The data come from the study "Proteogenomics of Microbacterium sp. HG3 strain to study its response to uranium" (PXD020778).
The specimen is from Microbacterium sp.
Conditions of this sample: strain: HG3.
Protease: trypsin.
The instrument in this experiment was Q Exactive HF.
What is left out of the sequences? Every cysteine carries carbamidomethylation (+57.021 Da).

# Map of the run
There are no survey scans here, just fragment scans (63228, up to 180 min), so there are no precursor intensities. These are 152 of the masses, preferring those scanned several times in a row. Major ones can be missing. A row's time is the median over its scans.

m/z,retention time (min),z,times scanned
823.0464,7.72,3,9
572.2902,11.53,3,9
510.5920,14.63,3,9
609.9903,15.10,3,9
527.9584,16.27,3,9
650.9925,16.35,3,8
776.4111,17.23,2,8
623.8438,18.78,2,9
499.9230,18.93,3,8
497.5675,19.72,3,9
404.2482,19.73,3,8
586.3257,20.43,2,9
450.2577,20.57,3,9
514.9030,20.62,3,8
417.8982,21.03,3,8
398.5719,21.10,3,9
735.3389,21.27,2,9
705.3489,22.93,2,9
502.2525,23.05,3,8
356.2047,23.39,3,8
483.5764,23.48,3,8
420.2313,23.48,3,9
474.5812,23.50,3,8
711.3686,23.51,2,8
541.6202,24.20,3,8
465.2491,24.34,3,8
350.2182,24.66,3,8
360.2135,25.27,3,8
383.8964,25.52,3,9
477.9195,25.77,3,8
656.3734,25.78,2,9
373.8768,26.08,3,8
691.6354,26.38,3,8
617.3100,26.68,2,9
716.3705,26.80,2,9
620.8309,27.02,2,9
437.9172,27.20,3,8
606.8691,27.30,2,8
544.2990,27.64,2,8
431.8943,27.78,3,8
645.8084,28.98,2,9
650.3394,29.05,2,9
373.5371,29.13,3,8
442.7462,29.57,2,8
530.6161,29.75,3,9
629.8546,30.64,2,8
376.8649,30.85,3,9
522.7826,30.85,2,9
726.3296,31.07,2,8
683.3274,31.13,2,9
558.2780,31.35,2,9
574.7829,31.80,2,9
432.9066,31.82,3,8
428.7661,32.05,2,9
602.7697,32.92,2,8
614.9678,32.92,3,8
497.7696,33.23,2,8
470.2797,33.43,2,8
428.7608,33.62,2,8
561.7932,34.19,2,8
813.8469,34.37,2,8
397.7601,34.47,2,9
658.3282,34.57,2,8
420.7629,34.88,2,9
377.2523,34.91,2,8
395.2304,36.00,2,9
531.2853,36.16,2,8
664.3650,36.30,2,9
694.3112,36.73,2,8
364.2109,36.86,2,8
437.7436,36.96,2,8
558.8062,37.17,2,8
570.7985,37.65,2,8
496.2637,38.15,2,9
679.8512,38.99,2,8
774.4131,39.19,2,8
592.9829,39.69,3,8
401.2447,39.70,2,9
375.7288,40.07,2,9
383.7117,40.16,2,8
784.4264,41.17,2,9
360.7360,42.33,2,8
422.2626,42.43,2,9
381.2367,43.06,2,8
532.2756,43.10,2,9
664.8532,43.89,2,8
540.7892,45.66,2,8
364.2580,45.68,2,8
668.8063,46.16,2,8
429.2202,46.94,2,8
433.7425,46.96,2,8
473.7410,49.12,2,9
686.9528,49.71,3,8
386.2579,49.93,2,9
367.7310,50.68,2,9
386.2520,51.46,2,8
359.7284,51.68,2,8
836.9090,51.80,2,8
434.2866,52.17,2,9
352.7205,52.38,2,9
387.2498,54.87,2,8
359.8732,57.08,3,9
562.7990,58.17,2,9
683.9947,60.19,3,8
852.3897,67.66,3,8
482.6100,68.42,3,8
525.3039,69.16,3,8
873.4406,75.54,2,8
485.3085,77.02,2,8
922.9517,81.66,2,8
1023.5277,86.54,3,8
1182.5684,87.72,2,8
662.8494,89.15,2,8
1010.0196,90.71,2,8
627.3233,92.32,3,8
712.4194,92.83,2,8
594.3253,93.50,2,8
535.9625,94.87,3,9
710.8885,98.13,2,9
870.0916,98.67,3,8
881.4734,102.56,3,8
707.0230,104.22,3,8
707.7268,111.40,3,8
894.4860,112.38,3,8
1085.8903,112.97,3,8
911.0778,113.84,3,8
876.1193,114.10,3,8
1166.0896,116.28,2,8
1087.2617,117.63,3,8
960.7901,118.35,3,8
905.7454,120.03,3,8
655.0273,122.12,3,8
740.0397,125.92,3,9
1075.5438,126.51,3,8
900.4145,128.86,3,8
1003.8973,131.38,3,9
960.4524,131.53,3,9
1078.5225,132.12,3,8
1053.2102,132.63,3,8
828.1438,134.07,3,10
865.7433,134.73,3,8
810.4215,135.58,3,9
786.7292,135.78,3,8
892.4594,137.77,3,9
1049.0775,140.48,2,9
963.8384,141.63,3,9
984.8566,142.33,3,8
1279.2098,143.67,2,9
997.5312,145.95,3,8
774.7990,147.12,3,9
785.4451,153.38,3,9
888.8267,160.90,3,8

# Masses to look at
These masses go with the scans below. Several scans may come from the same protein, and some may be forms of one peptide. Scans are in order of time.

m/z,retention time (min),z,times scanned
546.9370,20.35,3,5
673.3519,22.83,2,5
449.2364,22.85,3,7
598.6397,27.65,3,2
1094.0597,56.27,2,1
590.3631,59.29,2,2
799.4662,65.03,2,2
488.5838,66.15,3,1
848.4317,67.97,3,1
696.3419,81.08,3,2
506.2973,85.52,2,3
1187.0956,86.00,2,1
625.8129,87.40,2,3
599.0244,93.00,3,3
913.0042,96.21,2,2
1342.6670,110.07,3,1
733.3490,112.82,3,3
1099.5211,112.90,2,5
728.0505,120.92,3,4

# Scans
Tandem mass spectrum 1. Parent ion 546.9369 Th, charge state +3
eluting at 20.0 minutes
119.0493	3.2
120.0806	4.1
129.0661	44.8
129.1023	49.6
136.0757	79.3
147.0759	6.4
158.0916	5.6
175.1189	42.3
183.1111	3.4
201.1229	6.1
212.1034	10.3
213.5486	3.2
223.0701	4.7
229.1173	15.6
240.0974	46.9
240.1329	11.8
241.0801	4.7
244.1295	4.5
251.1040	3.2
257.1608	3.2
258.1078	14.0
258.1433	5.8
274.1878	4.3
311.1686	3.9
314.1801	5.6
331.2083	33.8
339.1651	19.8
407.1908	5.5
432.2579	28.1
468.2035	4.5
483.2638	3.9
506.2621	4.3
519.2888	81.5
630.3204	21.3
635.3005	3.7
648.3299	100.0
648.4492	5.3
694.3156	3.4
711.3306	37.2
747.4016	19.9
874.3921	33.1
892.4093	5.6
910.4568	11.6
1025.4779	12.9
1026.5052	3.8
Ions assigned: 175.1189 y1+ | 274.1878 y2+ | 331.2083 y3+ | 432.2579 y4+ | 519.2888 y5+ | 648.3299 y6+ | 747.4016 y7+ | 910.4568 y8+ | 1025.4779 y9+ | 258.1078 b2+ | 892.4093 b7+ | 158.0916 y1-NH3+ | 257.1608 y2-NH3+ | 314.1801 y3-NH3+ | 630.3204 y6-H2O+ | 240.0974 b2-H2O+ | 241.0801 b2-NH3+ | 339.1651 b3-H2O+ | 468.2035 b4-H2O+ | 711.3306 b6-H2O+ | 874.3921 b7-H2O+ | 201.1229 internal VE-CO | 229.1173 internal VE | 240.1329 internal EK-H2O | 244.1295 internal KD | 258.1433 internal EK | 407.1908 internal KDY | 506.2621 internal KDYV | 136.0757 immonium Y
Peptide matches:
1) EQVEKDYVESTGVR 99%

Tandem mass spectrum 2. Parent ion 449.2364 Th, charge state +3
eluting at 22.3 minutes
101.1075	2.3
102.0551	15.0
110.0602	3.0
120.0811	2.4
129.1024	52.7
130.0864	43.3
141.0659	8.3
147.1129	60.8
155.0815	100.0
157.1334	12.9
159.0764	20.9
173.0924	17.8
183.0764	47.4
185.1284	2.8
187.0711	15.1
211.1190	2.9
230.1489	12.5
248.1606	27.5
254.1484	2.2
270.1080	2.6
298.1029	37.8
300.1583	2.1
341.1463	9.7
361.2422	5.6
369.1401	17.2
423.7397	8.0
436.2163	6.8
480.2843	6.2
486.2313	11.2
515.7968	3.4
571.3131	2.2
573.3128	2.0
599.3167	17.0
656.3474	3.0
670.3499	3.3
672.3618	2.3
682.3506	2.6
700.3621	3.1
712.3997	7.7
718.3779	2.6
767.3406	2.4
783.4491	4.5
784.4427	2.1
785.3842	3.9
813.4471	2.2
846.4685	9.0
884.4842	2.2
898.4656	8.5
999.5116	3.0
Ions assigned: 147.1129 y1+ | 248.1606 y2+ | 361.2422 y3+ | 846.4685 y7+ | 423.7397 y7++ | 480.2843 y8++ | 515.7968 y9++ | 573.3128 y10++ | 129.1024 y1-H2O+ | 130.0864 y1-NH3+ | 230.1489 y2-H2O+ | 183.0764 b2-H2O+ | 298.1029 b3-H2O+ | 369.1401 b4-H2O+ | 102.0551 a1+ | 173.0924 a2+ | 157.1334 internal AI-CO | 159.0764 internal AD-CO | 185.1284 internal AI | 187.0711 internal AD | 300.1583 internal DAI | 486.2313 internal AREE | 101.1075 immonium K
Peptide matches:
1) EADAIAREELTK 99%

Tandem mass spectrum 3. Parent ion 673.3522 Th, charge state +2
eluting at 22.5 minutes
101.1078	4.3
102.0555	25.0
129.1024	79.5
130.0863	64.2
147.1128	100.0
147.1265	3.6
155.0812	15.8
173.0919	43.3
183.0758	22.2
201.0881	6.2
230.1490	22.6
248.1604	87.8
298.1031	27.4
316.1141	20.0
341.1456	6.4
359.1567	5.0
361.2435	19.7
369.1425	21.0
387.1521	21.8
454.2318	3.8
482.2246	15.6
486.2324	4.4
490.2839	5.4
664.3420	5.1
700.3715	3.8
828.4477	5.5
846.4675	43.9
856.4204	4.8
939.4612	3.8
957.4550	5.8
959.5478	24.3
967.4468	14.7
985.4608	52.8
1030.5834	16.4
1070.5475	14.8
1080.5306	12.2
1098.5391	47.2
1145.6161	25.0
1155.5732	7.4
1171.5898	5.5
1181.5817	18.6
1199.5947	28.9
Same neutral mass as scan 2, in a different charge state and at about the same time. Shared peaks include scan 2's y1+, y2+, y3+ and y7+.
Ions assigned: 147.1128 y1+ | 248.1604 y2+ | 361.2435 y3+ | 490.2839 y4+ | 846.4675 y7+ | 959.5478 y8+ | 1030.5834 y9+ | 1145.6161 y10+ | 201.0881 b2+ | 316.1141 b3+ | 387.1521 b4+ | 856.4204 b8+ | 985.4608 b9+ | 1098.5391 b10+ | 1199.5947 b11+ | 129.1024 y1-H2O+ | 130.0863 y1-NH3+ | 230.1490 y2-H2O+ | 828.4477 y7-H2O+ | 183.0758 b2-H2O+ | 298.1031 b3-H2O+ | 369.1425 b4-H2O+ | 482.2246 b5-H2O+ | 967.4468 b9-H2O+ | 1080.5306 b10-H2O+ | 1181.5817 b11-H2O+ | 102.0555 a1+ | 173.0919 a2+ | 359.1567 a4+ | 1070.5475 a10+ | 1171.5898 a11+ | 664.3420 p-H2O++ | 486.2324 internal AREE | 101.1078 immonium K
Peptide matches:
1) EADAIAREELTK 99%

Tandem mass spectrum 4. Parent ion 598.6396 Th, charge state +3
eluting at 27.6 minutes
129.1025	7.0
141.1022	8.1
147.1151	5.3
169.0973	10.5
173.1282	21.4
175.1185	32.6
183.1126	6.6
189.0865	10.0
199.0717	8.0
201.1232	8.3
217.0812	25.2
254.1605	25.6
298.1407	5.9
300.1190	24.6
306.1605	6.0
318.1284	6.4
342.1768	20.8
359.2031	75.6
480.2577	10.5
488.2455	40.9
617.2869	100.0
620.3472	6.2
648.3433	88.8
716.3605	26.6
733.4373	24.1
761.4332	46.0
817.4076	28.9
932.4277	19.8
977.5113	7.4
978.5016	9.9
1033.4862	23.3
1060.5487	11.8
Ions assigned: 175.1185 y1+ | 359.2031 y3+ | 488.2455 y4+ | 617.2869 y5+ | 716.3605 y6+ | 817.4076 y7+ | 932.4277 y8+ | 1033.4862 y9+ | 254.1605 b2+ | 480.2577 b4+ | 648.3433 b6+ | 761.4332 b7+ | 977.5113 b9+ | 342.1768 y3-NH3+ | 1060.5487 b10-H2O+ | 620.3472 a6+ | 733.4373 a7+ | 141.1022 internal PA-CO | 169.0973 internal PA | 173.1282 internal TV-CO | 183.1126 internal TV-H2O | 189.0865 internal TD-CO | 199.0717 internal TD-H2O | 201.1232 internal TV | 217.0812 internal TD | 298.1407 internal EPA | 300.1190 internal TDT-H2O | 318.1284 internal TDT
Peptide matches:
1) PRPEPAITDTVEEPSR 99%

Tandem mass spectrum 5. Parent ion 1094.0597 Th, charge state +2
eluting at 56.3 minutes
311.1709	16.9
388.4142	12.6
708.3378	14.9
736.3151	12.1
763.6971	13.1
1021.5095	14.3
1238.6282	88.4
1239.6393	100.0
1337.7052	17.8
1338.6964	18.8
Ions assigned: 1239.6393 y12+ | 1338.6964 y13+ | 736.3151 b7+
Peptide matches:
1) EAGVYSEIVPHTASAQEIASK 60%

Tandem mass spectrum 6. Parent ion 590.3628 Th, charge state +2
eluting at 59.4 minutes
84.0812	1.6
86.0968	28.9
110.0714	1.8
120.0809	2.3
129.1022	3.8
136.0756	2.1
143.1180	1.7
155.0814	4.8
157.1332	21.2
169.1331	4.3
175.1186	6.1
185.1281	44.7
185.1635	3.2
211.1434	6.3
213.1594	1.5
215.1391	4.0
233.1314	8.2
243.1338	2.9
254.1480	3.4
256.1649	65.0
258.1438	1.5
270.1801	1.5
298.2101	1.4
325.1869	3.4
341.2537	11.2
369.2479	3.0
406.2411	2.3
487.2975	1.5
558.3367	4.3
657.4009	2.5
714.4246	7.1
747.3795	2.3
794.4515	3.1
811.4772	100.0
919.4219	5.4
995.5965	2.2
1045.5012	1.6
Ions assigned: 175.1186 y1+ | 487.2975 y4+ | 558.3367 y5+ | 657.4009 y6+ | 714.4246 y7+ | 811.4772 y8+ | 406.2411 y8++ | 995.5965 y10+ | 185.1281 b2+ | 256.1649 b3+ | 369.2479 b4+ | 794.4515 y8-NH3+ | 157.1332 a2+ | 341.2537 a4+ | 155.0814 internal PG | 211.1434 internal IP | 254.1480 internal PGV | 270.1801 internal VAV | 325.1869 internal PGVA | 86.0968 immonium L/I
Peptide matches:
1) LAAIPGVAVNVR 99%

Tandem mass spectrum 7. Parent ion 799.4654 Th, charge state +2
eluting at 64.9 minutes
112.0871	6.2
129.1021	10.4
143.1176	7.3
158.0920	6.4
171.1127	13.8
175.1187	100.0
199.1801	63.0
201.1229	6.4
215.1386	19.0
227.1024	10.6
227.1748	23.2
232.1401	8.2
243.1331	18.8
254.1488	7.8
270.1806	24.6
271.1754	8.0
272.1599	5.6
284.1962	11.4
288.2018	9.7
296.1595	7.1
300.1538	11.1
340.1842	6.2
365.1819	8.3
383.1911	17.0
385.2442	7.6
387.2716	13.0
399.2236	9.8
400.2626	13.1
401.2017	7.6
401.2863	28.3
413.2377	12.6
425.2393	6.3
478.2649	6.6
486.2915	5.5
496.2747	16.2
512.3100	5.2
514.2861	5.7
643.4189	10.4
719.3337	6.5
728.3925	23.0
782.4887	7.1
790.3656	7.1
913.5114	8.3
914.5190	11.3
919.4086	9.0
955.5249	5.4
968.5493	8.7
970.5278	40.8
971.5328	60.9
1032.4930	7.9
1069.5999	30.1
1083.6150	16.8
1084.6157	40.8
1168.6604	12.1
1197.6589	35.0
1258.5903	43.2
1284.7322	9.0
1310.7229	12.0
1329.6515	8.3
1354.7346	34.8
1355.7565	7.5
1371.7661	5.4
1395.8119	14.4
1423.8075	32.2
Ions assigned: 175.1187 y1+ | 288.2018 y2+ | 401.2863 y3+ | 643.4189 y5+ | 1371.7661 y12+ | 227.1748 b2+ | 284.1962 b3+ | 413.2377 b4+ | 512.3100 b5+ | 955.5249 b9+ | 478.2649 b9++ | 1197.6589 b11+ | 1310.7229 b12+ | 1423.8075 b13+ | 158.0920 y1-NH3+ | 271.1754 y2-NH3+ | 782.4887 y6-NH3+ | 968.5493 y8-NH3+ | 1069.5999 y9-NH3+ | 1168.6604 y10-NH3+ | 1354.7346 y12-NH3+ | 199.1801 a2+ | 385.2442 a4+ | 1395.8119 a13+ | 201.1229 internal VT | 215.1386 internal LE-CO | 243.1331 internal LE | 254.1488 internal VTA-H2O | 272.1599 internal VTA | 300.1538 internal IGE | 399.2236 internal IGEV | 401.2017 internal EVTA | 112.0871 immonium R-NH3
Peptide matches:
1) IIGEVTADRLEILR 99%
Probably mixed in: GLVAPEIEAVESGDGR [z=2] - 171.1127 b2+ | 232.1401 y2+ | 270.1806 b3+ | 719.3337 y7+ | 790.3656 y8+ | 919.4086 y9+ | 1032.4930 y10+ | 1258.5903 y12+

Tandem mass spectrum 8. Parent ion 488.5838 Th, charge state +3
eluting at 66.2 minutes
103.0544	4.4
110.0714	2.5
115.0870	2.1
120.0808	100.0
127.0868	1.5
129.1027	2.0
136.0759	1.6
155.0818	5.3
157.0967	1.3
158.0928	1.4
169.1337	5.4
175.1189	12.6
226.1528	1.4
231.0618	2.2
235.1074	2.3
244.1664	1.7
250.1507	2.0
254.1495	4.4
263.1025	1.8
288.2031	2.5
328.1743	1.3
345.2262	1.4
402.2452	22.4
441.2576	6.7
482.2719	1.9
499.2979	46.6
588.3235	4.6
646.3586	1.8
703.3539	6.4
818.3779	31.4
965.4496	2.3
Ions assigned: 175.1189 y1+ | 345.2262 y3+ | 402.2452 y4+ | 499.2979 y5+ | 250.1507 y5++ | 646.3586 y6+ | 328.1743 b3+ | 441.2576 b4+ | 588.3235 b5+ | 703.3539 b6+ | 818.3779 b7+ | 965.4496 b8+ | 158.0928 y1-NH3+ | 482.2719 y5-NH3+ | 127.0868 internal PG-CO | 129.1027 internal GV-CO | 155.0818 internal PG | 157.0967 internal GV | 231.0618 internal DD | 235.1074 internal FD-CO | 254.1495 internal PGV | 263.1025 internal FD | 120.0808 immonium F
Peptide matches:
1) GRNLFDDFPGVAR 99%

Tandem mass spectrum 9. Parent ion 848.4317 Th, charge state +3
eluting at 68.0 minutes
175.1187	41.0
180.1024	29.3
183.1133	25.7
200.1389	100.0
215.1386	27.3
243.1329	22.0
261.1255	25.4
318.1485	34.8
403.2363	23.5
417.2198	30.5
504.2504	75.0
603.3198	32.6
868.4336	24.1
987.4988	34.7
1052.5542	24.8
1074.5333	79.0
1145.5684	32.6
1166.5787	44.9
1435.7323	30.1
Ions assigned: 175.1187 y1+ | 417.2198 y4+ | 504.2504 y5+ | 603.3198 y6+ | 987.4988 y10+ | 1074.5333 y11+ | 1145.5684 y12+
Peptide matches:
1) LADGTAQLATGAQSLASGAQQVSAGNR 90%

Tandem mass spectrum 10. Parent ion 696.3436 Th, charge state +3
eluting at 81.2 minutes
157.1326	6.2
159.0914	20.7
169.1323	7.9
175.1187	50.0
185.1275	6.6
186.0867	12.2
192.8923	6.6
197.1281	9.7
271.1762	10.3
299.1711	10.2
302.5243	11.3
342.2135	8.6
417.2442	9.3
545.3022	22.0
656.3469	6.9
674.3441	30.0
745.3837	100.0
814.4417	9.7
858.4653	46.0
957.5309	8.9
Ions assigned: 175.1187 y1+ | 417.2442 y3+ | 545.3022 y4+ | 674.3441 y5+ | 745.3837 y6+ | 858.4653 y7+ | 957.5309 y8+ | 186.0867 b3+ | 299.1711 b4+ | 271.1762 a4+ | 157.1326 internal LA-CO | 185.1275 internal LA | 159.0914 immonium W
Peptide matches:
1) GAGLASDWNSGNVIAEQIER 90%

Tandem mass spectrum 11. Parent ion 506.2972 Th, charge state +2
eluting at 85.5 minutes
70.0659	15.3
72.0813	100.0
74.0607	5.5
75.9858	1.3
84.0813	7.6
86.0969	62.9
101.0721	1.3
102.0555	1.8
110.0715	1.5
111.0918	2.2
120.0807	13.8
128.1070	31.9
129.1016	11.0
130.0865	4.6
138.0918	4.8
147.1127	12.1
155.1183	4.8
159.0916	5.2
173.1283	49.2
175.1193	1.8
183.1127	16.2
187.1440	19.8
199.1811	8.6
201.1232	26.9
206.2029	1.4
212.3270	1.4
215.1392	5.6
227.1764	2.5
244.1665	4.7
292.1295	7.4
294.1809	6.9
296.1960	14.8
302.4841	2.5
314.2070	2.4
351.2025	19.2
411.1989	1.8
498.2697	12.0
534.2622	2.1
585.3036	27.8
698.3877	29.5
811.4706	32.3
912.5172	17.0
Ions assigned: 147.1127 y1+ | 294.1809 y2+ | 351.2025 y3+ | 498.2697 y4+ | 585.3036 y5+ | 698.3877 y6+ | 811.4706 y7+ | 912.5172 y8+ | 201.1232 b2+ | 314.2070 b3+ | 129.1016 y1-H2O+ | 130.0865 y1-NH3+ | 183.1127 b2-H2O+ | 296.1960 b3-H2O+ | 173.1283 a2+ | 187.1440 internal TL-CO | 199.1811 internal LL-CO | 215.1392 internal TL | 227.1764 internal LL | 292.1295 internal SFG | 72.0813 immonium V | 74.0607 immonium T | 84.0813 immonium K-NH3 | 86.0969 immonium L/I | 120.0807 immonium F
Peptide matches:
1) VTLLSFGFK 99%

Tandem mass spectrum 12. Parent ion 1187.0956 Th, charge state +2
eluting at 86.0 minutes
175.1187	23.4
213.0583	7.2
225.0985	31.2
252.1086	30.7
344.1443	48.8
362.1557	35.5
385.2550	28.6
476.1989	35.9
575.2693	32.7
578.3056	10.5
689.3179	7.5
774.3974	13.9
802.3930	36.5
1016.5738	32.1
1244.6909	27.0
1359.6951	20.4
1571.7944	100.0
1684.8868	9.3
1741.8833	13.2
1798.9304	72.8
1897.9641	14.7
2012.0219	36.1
Ions assigned: 175.1187 y1+ | 385.2550 y3+ | 1016.5738 y8+ | 1244.6909 y10+ | 1359.6951 y11+ | 1571.7944 y13+ | 1684.8868 y14+ | 1741.8833 y15+ | 1798.9304 y16+ | 1897.9641 y17+ | 2012.0219 y18+ | 225.0985 b2+ | 362.1557 b3+ | 476.1989 b4+ | 575.2693 b5+ | 689.3179 b7+ | 802.3930 b8+ | 344.1443 b3-H2O+ | 774.3974 a8+ | 252.1086 internal HN
Peptide matches:
1) SHHNVGGLPDDLDFELIEPLR 99%

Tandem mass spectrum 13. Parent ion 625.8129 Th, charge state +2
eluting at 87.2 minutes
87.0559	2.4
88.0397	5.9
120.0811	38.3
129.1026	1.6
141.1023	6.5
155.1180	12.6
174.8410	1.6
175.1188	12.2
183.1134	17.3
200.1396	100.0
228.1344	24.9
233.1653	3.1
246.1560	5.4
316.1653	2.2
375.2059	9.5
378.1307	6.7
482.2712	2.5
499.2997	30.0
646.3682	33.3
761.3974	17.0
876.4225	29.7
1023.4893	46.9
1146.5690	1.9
Relative to scan 8, the neutral mass is about 213.12 Da lighter. Shared peaks include that scan's y1+, y5+ and y6+. Shifted by that mass: that scan's b4+ to 228.1344 (b2+ here), b5+ to 375.2059 (b3+ here).
Ions assigned: 175.1188 y1+ | 246.1560 y2+ | 499.2997 y5+ | 646.3682 y6+ | 761.3974 y7+ | 876.4225 y8+ | 1023.4893 y9+ | 228.1344 b2+ | 375.2059 b3+ | 482.2712 y5-NH3+ | 87.0559 a1+ | 200.1396 a2+ | 378.1307 internal FDD | 88.0397 immonium D | 120.0811 immonium F
Peptide matches:
1) NLFDDFPGVAR 99%

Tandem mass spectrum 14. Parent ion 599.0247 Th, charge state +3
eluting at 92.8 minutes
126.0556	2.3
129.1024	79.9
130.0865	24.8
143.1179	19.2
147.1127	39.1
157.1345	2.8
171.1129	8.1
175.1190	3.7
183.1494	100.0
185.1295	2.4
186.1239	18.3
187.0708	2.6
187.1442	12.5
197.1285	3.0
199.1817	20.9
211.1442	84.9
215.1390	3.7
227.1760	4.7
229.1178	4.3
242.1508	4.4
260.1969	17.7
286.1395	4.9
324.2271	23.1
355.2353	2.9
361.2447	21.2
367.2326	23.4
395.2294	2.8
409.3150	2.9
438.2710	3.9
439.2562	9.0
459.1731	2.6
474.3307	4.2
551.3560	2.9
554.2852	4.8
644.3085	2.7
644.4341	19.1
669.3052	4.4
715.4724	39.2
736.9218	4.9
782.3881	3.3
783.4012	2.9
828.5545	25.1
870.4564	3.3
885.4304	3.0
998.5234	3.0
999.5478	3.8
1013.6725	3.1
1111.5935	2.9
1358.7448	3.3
Ions assigned: 147.1127 y1+ | 260.1969 y2+ | 361.2447 y3+ | 474.3307 y4+ | 644.4341 y6+ | 715.4724 y7+ | 828.5545 y8+ | 1013.6725 y10+ | 1358.7448 y13+ | 211.1442 b2+ | 324.2271 b3+ | 782.3881 b7+ | 129.1024 y1-H2O+ | 130.0865 y1-NH3+ | 183.1494 a2+ | 143.1179 internal GL-CO | 157.1345 internal LA-CO | 171.1129 internal GL | 185.1295 internal LA | 186.1239 internal GK | 187.1442 internal IT-CO | 197.1285 internal IT-H2O | 199.1817 internal LI-CO | 215.1390 internal IT | 227.1760 internal LI | 229.1178 internal ID | 242.1508 internal LAG | 355.2353 internal LAGL | 439.2562 internal PLID | 459.1731 internal IDDD | 554.2852 internal PLIDD | 669.3052 internal PLIDDD
Peptide matches:
1) LPLIDDDGKLAGLITIK 80%
2) LPLVDDEGKLAGLITIK 20%
Different peptides fit this precursor.

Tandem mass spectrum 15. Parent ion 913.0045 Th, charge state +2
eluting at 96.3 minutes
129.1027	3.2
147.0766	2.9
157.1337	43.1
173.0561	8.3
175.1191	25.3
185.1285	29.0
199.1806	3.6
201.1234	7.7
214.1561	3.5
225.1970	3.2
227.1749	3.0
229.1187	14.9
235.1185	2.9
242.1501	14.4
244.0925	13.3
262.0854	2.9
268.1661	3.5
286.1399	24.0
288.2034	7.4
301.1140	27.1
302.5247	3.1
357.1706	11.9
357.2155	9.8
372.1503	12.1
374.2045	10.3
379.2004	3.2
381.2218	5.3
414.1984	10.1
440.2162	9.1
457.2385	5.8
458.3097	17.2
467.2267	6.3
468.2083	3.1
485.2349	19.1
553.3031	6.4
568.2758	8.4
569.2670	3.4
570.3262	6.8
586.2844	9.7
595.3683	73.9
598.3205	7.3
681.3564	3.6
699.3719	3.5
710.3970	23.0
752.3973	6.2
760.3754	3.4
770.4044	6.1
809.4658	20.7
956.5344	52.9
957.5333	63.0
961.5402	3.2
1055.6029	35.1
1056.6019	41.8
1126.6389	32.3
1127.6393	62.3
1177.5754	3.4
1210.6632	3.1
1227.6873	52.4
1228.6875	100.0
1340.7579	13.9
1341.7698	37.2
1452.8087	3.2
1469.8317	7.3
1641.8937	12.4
Ions assigned: 175.1191 y1+ | 288.2034 y2+ | 458.3097 y4+ | 595.3683 y5+ | 710.3970 y6+ | 809.4658 y7+ | 956.5344 y8+ | 1055.6029 y9+ | 1126.6389 y10+ | 1227.6873 y11+ | 185.1285 b2+ | 242.1501 b3+ | 485.2349 b5+ | 598.3205 b6+ | 699.3719 b7+ | 770.4044 b8+ | 1210.6632 y11-NH3+ | 467.2267 b5-H2O+ | 468.2083 b5-NH3+ | 681.3564 b7-H2O+ | 752.3973 b8-H2O+ | 157.1337 a2+ | 214.1561 a3+ | 457.2385 a5+ | 570.3262 a6+ | 173.0561 internal GD | 199.1806 internal LL-CO | 227.1749 internal LL | 244.0925 internal DQ | 286.1399 internal IGD | 301.1140 internal GDQ | 414.1984 internal IGDQ | 957.5333 y8+ iso1 | 1056.6019 y9+ iso1
Peptide matches:
1) AIGDQLTAVFVDHGLLR 99%

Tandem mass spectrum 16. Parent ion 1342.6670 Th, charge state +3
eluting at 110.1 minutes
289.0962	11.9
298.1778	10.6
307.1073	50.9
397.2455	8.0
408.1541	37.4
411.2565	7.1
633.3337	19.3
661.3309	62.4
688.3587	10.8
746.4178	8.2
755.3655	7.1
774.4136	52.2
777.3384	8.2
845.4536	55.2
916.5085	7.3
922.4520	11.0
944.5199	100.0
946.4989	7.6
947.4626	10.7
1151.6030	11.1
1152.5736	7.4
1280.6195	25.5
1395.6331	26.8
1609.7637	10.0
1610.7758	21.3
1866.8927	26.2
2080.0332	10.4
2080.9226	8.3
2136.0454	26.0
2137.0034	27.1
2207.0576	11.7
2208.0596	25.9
Ions assigned: 688.3587 y6+ | 922.4520 y8+ | 1280.6195 y12+ | 1395.6331 y13+ | 1609.7637 y15+ | 1866.8927 y18+ | 2136.0454 y21+ | 2207.0576 y22+ | 661.3309 b6+ | 774.4136 b7+ | 845.4536 b8+ | 944.5199 b9+ | 1152.5736 b23++ | 633.3337 a6+ | 746.4178 a7+ | 2208.0596 y22+ iso1
Peptide matches:
1) [Gln->pyro-Glu]-QALLDHIAVPAENVHEVAGPDSGLTLDESAAAYAEELAR 90%

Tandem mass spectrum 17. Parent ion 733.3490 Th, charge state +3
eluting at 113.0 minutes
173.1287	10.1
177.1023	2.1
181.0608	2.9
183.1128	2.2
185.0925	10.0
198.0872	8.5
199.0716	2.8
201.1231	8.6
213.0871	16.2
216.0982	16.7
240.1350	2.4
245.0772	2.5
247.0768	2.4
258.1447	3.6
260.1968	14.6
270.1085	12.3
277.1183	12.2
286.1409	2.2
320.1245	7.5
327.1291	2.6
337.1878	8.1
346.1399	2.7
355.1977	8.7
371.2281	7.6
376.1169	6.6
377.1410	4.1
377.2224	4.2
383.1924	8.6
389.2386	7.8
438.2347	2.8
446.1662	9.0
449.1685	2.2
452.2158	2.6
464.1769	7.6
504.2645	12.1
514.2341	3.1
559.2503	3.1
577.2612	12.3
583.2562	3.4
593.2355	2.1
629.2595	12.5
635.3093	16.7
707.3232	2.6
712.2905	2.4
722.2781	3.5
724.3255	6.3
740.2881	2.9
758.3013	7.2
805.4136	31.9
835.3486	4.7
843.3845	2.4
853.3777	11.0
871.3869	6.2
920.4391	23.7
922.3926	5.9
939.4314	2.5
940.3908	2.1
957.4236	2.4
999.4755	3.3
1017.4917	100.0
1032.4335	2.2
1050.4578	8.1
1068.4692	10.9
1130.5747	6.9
Ions assigned: 260.1968 y2+ | 389.2386 y3+ | 504.2645 y4+ | 635.3093 y5+ | 805.4136 y7+ | 920.4391 y8+ | 1017.4917 y9+ | 1130.5747 y10+ | 201.1231 b2+ | 258.1447 b3+ | 577.2612 b6+ | 724.3255 b7+ | 853.3777 b8+ | 1068.4692 b10+ | 371.2281 y3-H2O+ | 452.2158 y8-NH3++ | 183.1128 b2-H2O+ | 240.1350 b3-H2O+ | 559.2503 b6-H2O+ | 922.3926 b9-H2O+ | 1050.4578 b10-H2O+ | 173.1287 a2+ | 185.0925 internal PD-CO | 198.0872 internal SQ-H2O | 213.0871 internal PD | 216.0982 internal SQ | 245.0772 internal DE | 247.0768 internal MD | 270.1085 internal PDG | 277.1183 internal FE | 286.1409 internal DGL | 320.1245 internal FGD | 376.1169 internal MDE | 383.1924 internal LPDG | 449.1685 internal GDFE | 514.2341 internal PDGLM | 629.2595 internal PDGLMD
Peptide matches:
1) LSGFGDFESQLPDGLMDELK 99%

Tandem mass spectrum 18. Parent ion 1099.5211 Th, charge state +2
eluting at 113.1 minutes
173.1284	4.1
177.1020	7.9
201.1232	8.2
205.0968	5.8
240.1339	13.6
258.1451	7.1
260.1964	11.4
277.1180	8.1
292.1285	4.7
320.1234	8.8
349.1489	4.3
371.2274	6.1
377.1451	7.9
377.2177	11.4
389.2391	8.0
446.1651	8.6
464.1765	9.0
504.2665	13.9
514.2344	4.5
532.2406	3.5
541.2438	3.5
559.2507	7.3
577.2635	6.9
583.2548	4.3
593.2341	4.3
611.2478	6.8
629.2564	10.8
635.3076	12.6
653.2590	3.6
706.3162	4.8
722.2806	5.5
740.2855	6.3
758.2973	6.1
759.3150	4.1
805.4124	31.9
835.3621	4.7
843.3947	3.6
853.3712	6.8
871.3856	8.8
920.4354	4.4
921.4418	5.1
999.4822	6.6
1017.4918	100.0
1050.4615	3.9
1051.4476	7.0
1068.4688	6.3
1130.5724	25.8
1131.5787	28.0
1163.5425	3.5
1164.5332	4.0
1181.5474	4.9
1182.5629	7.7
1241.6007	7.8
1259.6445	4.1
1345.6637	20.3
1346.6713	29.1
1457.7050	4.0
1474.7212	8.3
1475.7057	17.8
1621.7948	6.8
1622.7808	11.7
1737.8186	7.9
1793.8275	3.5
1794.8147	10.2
The same neutral mass as scan 17, at another charge and at about the same time. Shared peaks include that scan's y2+, y3+, y4+, y5+, y7+, y8+, y9+ and y10+.
Ions assigned: 260.1964 y2+ | 389.2391 y3+ | 504.2665 y4+ | 635.3076 y5+ | 805.4124 y7+ | 920.4354 y8+ | 1017.4918 y9+ | 1130.5724 y10+ | 1345.6637 y12+ | 1474.7212 y13+ | 1793.8275 y16+ | 201.1232 b2+ | 258.1451 b3+ | 577.2635 b6+ | 853.3712 b8+ | 1068.4688 b10+ | 1181.5474 b11+ | 371.2274 y3-H2O+ | 999.4822 y9-H2O+ | 1241.6007 y11-NH3+ | 240.1339 b3-H2O+ | 559.2507 b6-H2O+ | 706.3162 b7-H2O+ | 835.3621 b8-H2O+ | 1050.4615 b10-H2O+ | 1163.5425 b11-H2O+ | 173.1284 a2+ | 177.1020 internal GF-CO | 205.0968 internal GF | 277.1180 internal FE | 292.1285 internal SGF | 320.1234 internal FGD | 349.1489 internal SGFG | 377.1451 internal GFGD | 514.2344 internal PDGLM | 629.2564 internal PDGLMD | 921.4418 y8+ iso1 | 1131.5787 y10+ iso1 | 1346.6713 y12+ iso1
Peptide matches:
1) LSGFGDFESQLPDGLMDELK 99%

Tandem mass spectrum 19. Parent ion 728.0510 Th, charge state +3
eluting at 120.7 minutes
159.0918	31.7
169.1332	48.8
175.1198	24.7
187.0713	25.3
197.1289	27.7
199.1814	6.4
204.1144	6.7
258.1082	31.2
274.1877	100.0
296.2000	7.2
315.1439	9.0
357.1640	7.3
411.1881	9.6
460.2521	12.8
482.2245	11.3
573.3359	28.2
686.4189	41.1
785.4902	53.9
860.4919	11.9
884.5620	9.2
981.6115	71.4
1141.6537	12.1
Ions assigned: 175.1198 y1+ | 274.1877 y2+ | 460.2521 y4+ | 573.3359 y5+ | 686.4189 y6+ | 785.4902 y7+ | 884.5620 y8+ | 981.6115 y9+ | 1141.6537 y10+ | 169.1332 internal PV-CO | 187.0713 internal AD | 197.1289 internal PV | 258.1082 internal QE | 296.2000 internal PVV | 315.1439 internal WQ | 159.0918 immonium W
Peptide matches:
1) AGLDQEIWQCPVVLLADVR 99%

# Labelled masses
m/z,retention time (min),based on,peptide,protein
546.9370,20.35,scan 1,EQVEKDYVESTGVR,guaA
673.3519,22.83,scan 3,EADAIAREELTK,guaA
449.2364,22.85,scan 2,EADAIAREELTK,guaA
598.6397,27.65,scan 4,PRPEPAITDTVEEPSR,-
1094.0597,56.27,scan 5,EAGVYSEIVPHTASAQEIASK (uncertain),"a variant or close relative of guaA, if the peptide is right"
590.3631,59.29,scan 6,LAAIPGVAVNVR,rapZ
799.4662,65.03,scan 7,IIGEVTADRLEILR,guaA
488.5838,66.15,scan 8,GRNLFDDFPGVAR,rapZ
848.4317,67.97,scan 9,LADGTAQLATGAQSLASGAQQVSAGNR,-
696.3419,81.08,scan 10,GAGLASDWNSGNVIAEQIER,guaA
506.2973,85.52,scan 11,VTLLSFGFK,rapZ
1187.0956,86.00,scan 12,SHHNVGGLPDDLDFELIEPLR,guaA
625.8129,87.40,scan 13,NLFDDFPGVAR,rapZ
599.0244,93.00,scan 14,LPLIDDDGKLAGLITIK (uncertain),-
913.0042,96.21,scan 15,AIGDQLTAVFVDHGLLR,guaA
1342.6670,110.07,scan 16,[Gln->pyro-Glu]-QALLDHIAVPAENVHEVAGPDSGLTLDESAAAYAEELAR,-
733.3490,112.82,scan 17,LSGFGDFESQLPDGLMDELK,-
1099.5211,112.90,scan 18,LSGFGDFESQLPDGLMDELK,-
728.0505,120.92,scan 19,AGLDQEIWQCPVVLLADVR,a variant or close relative of guaA

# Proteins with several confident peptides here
- Scans 1, 2, 3, 7, 10, 12, 15 and 19: 7 peptides of Glutamine-hydrolyzing GMP synthase (guaA, A0ACD4B9A3, Microbacterium maritypicum) or of its close relatives. Scan 5 may belong here too.
- Scans 6, 8, 11 and 13: 4 peptides of RNase adapter RapZ (rapZ, A0AAD4A0E1, Microbacterium maritypicum). These scans cover residues 68-80, 169-177 and 272-283 of its 290 residues.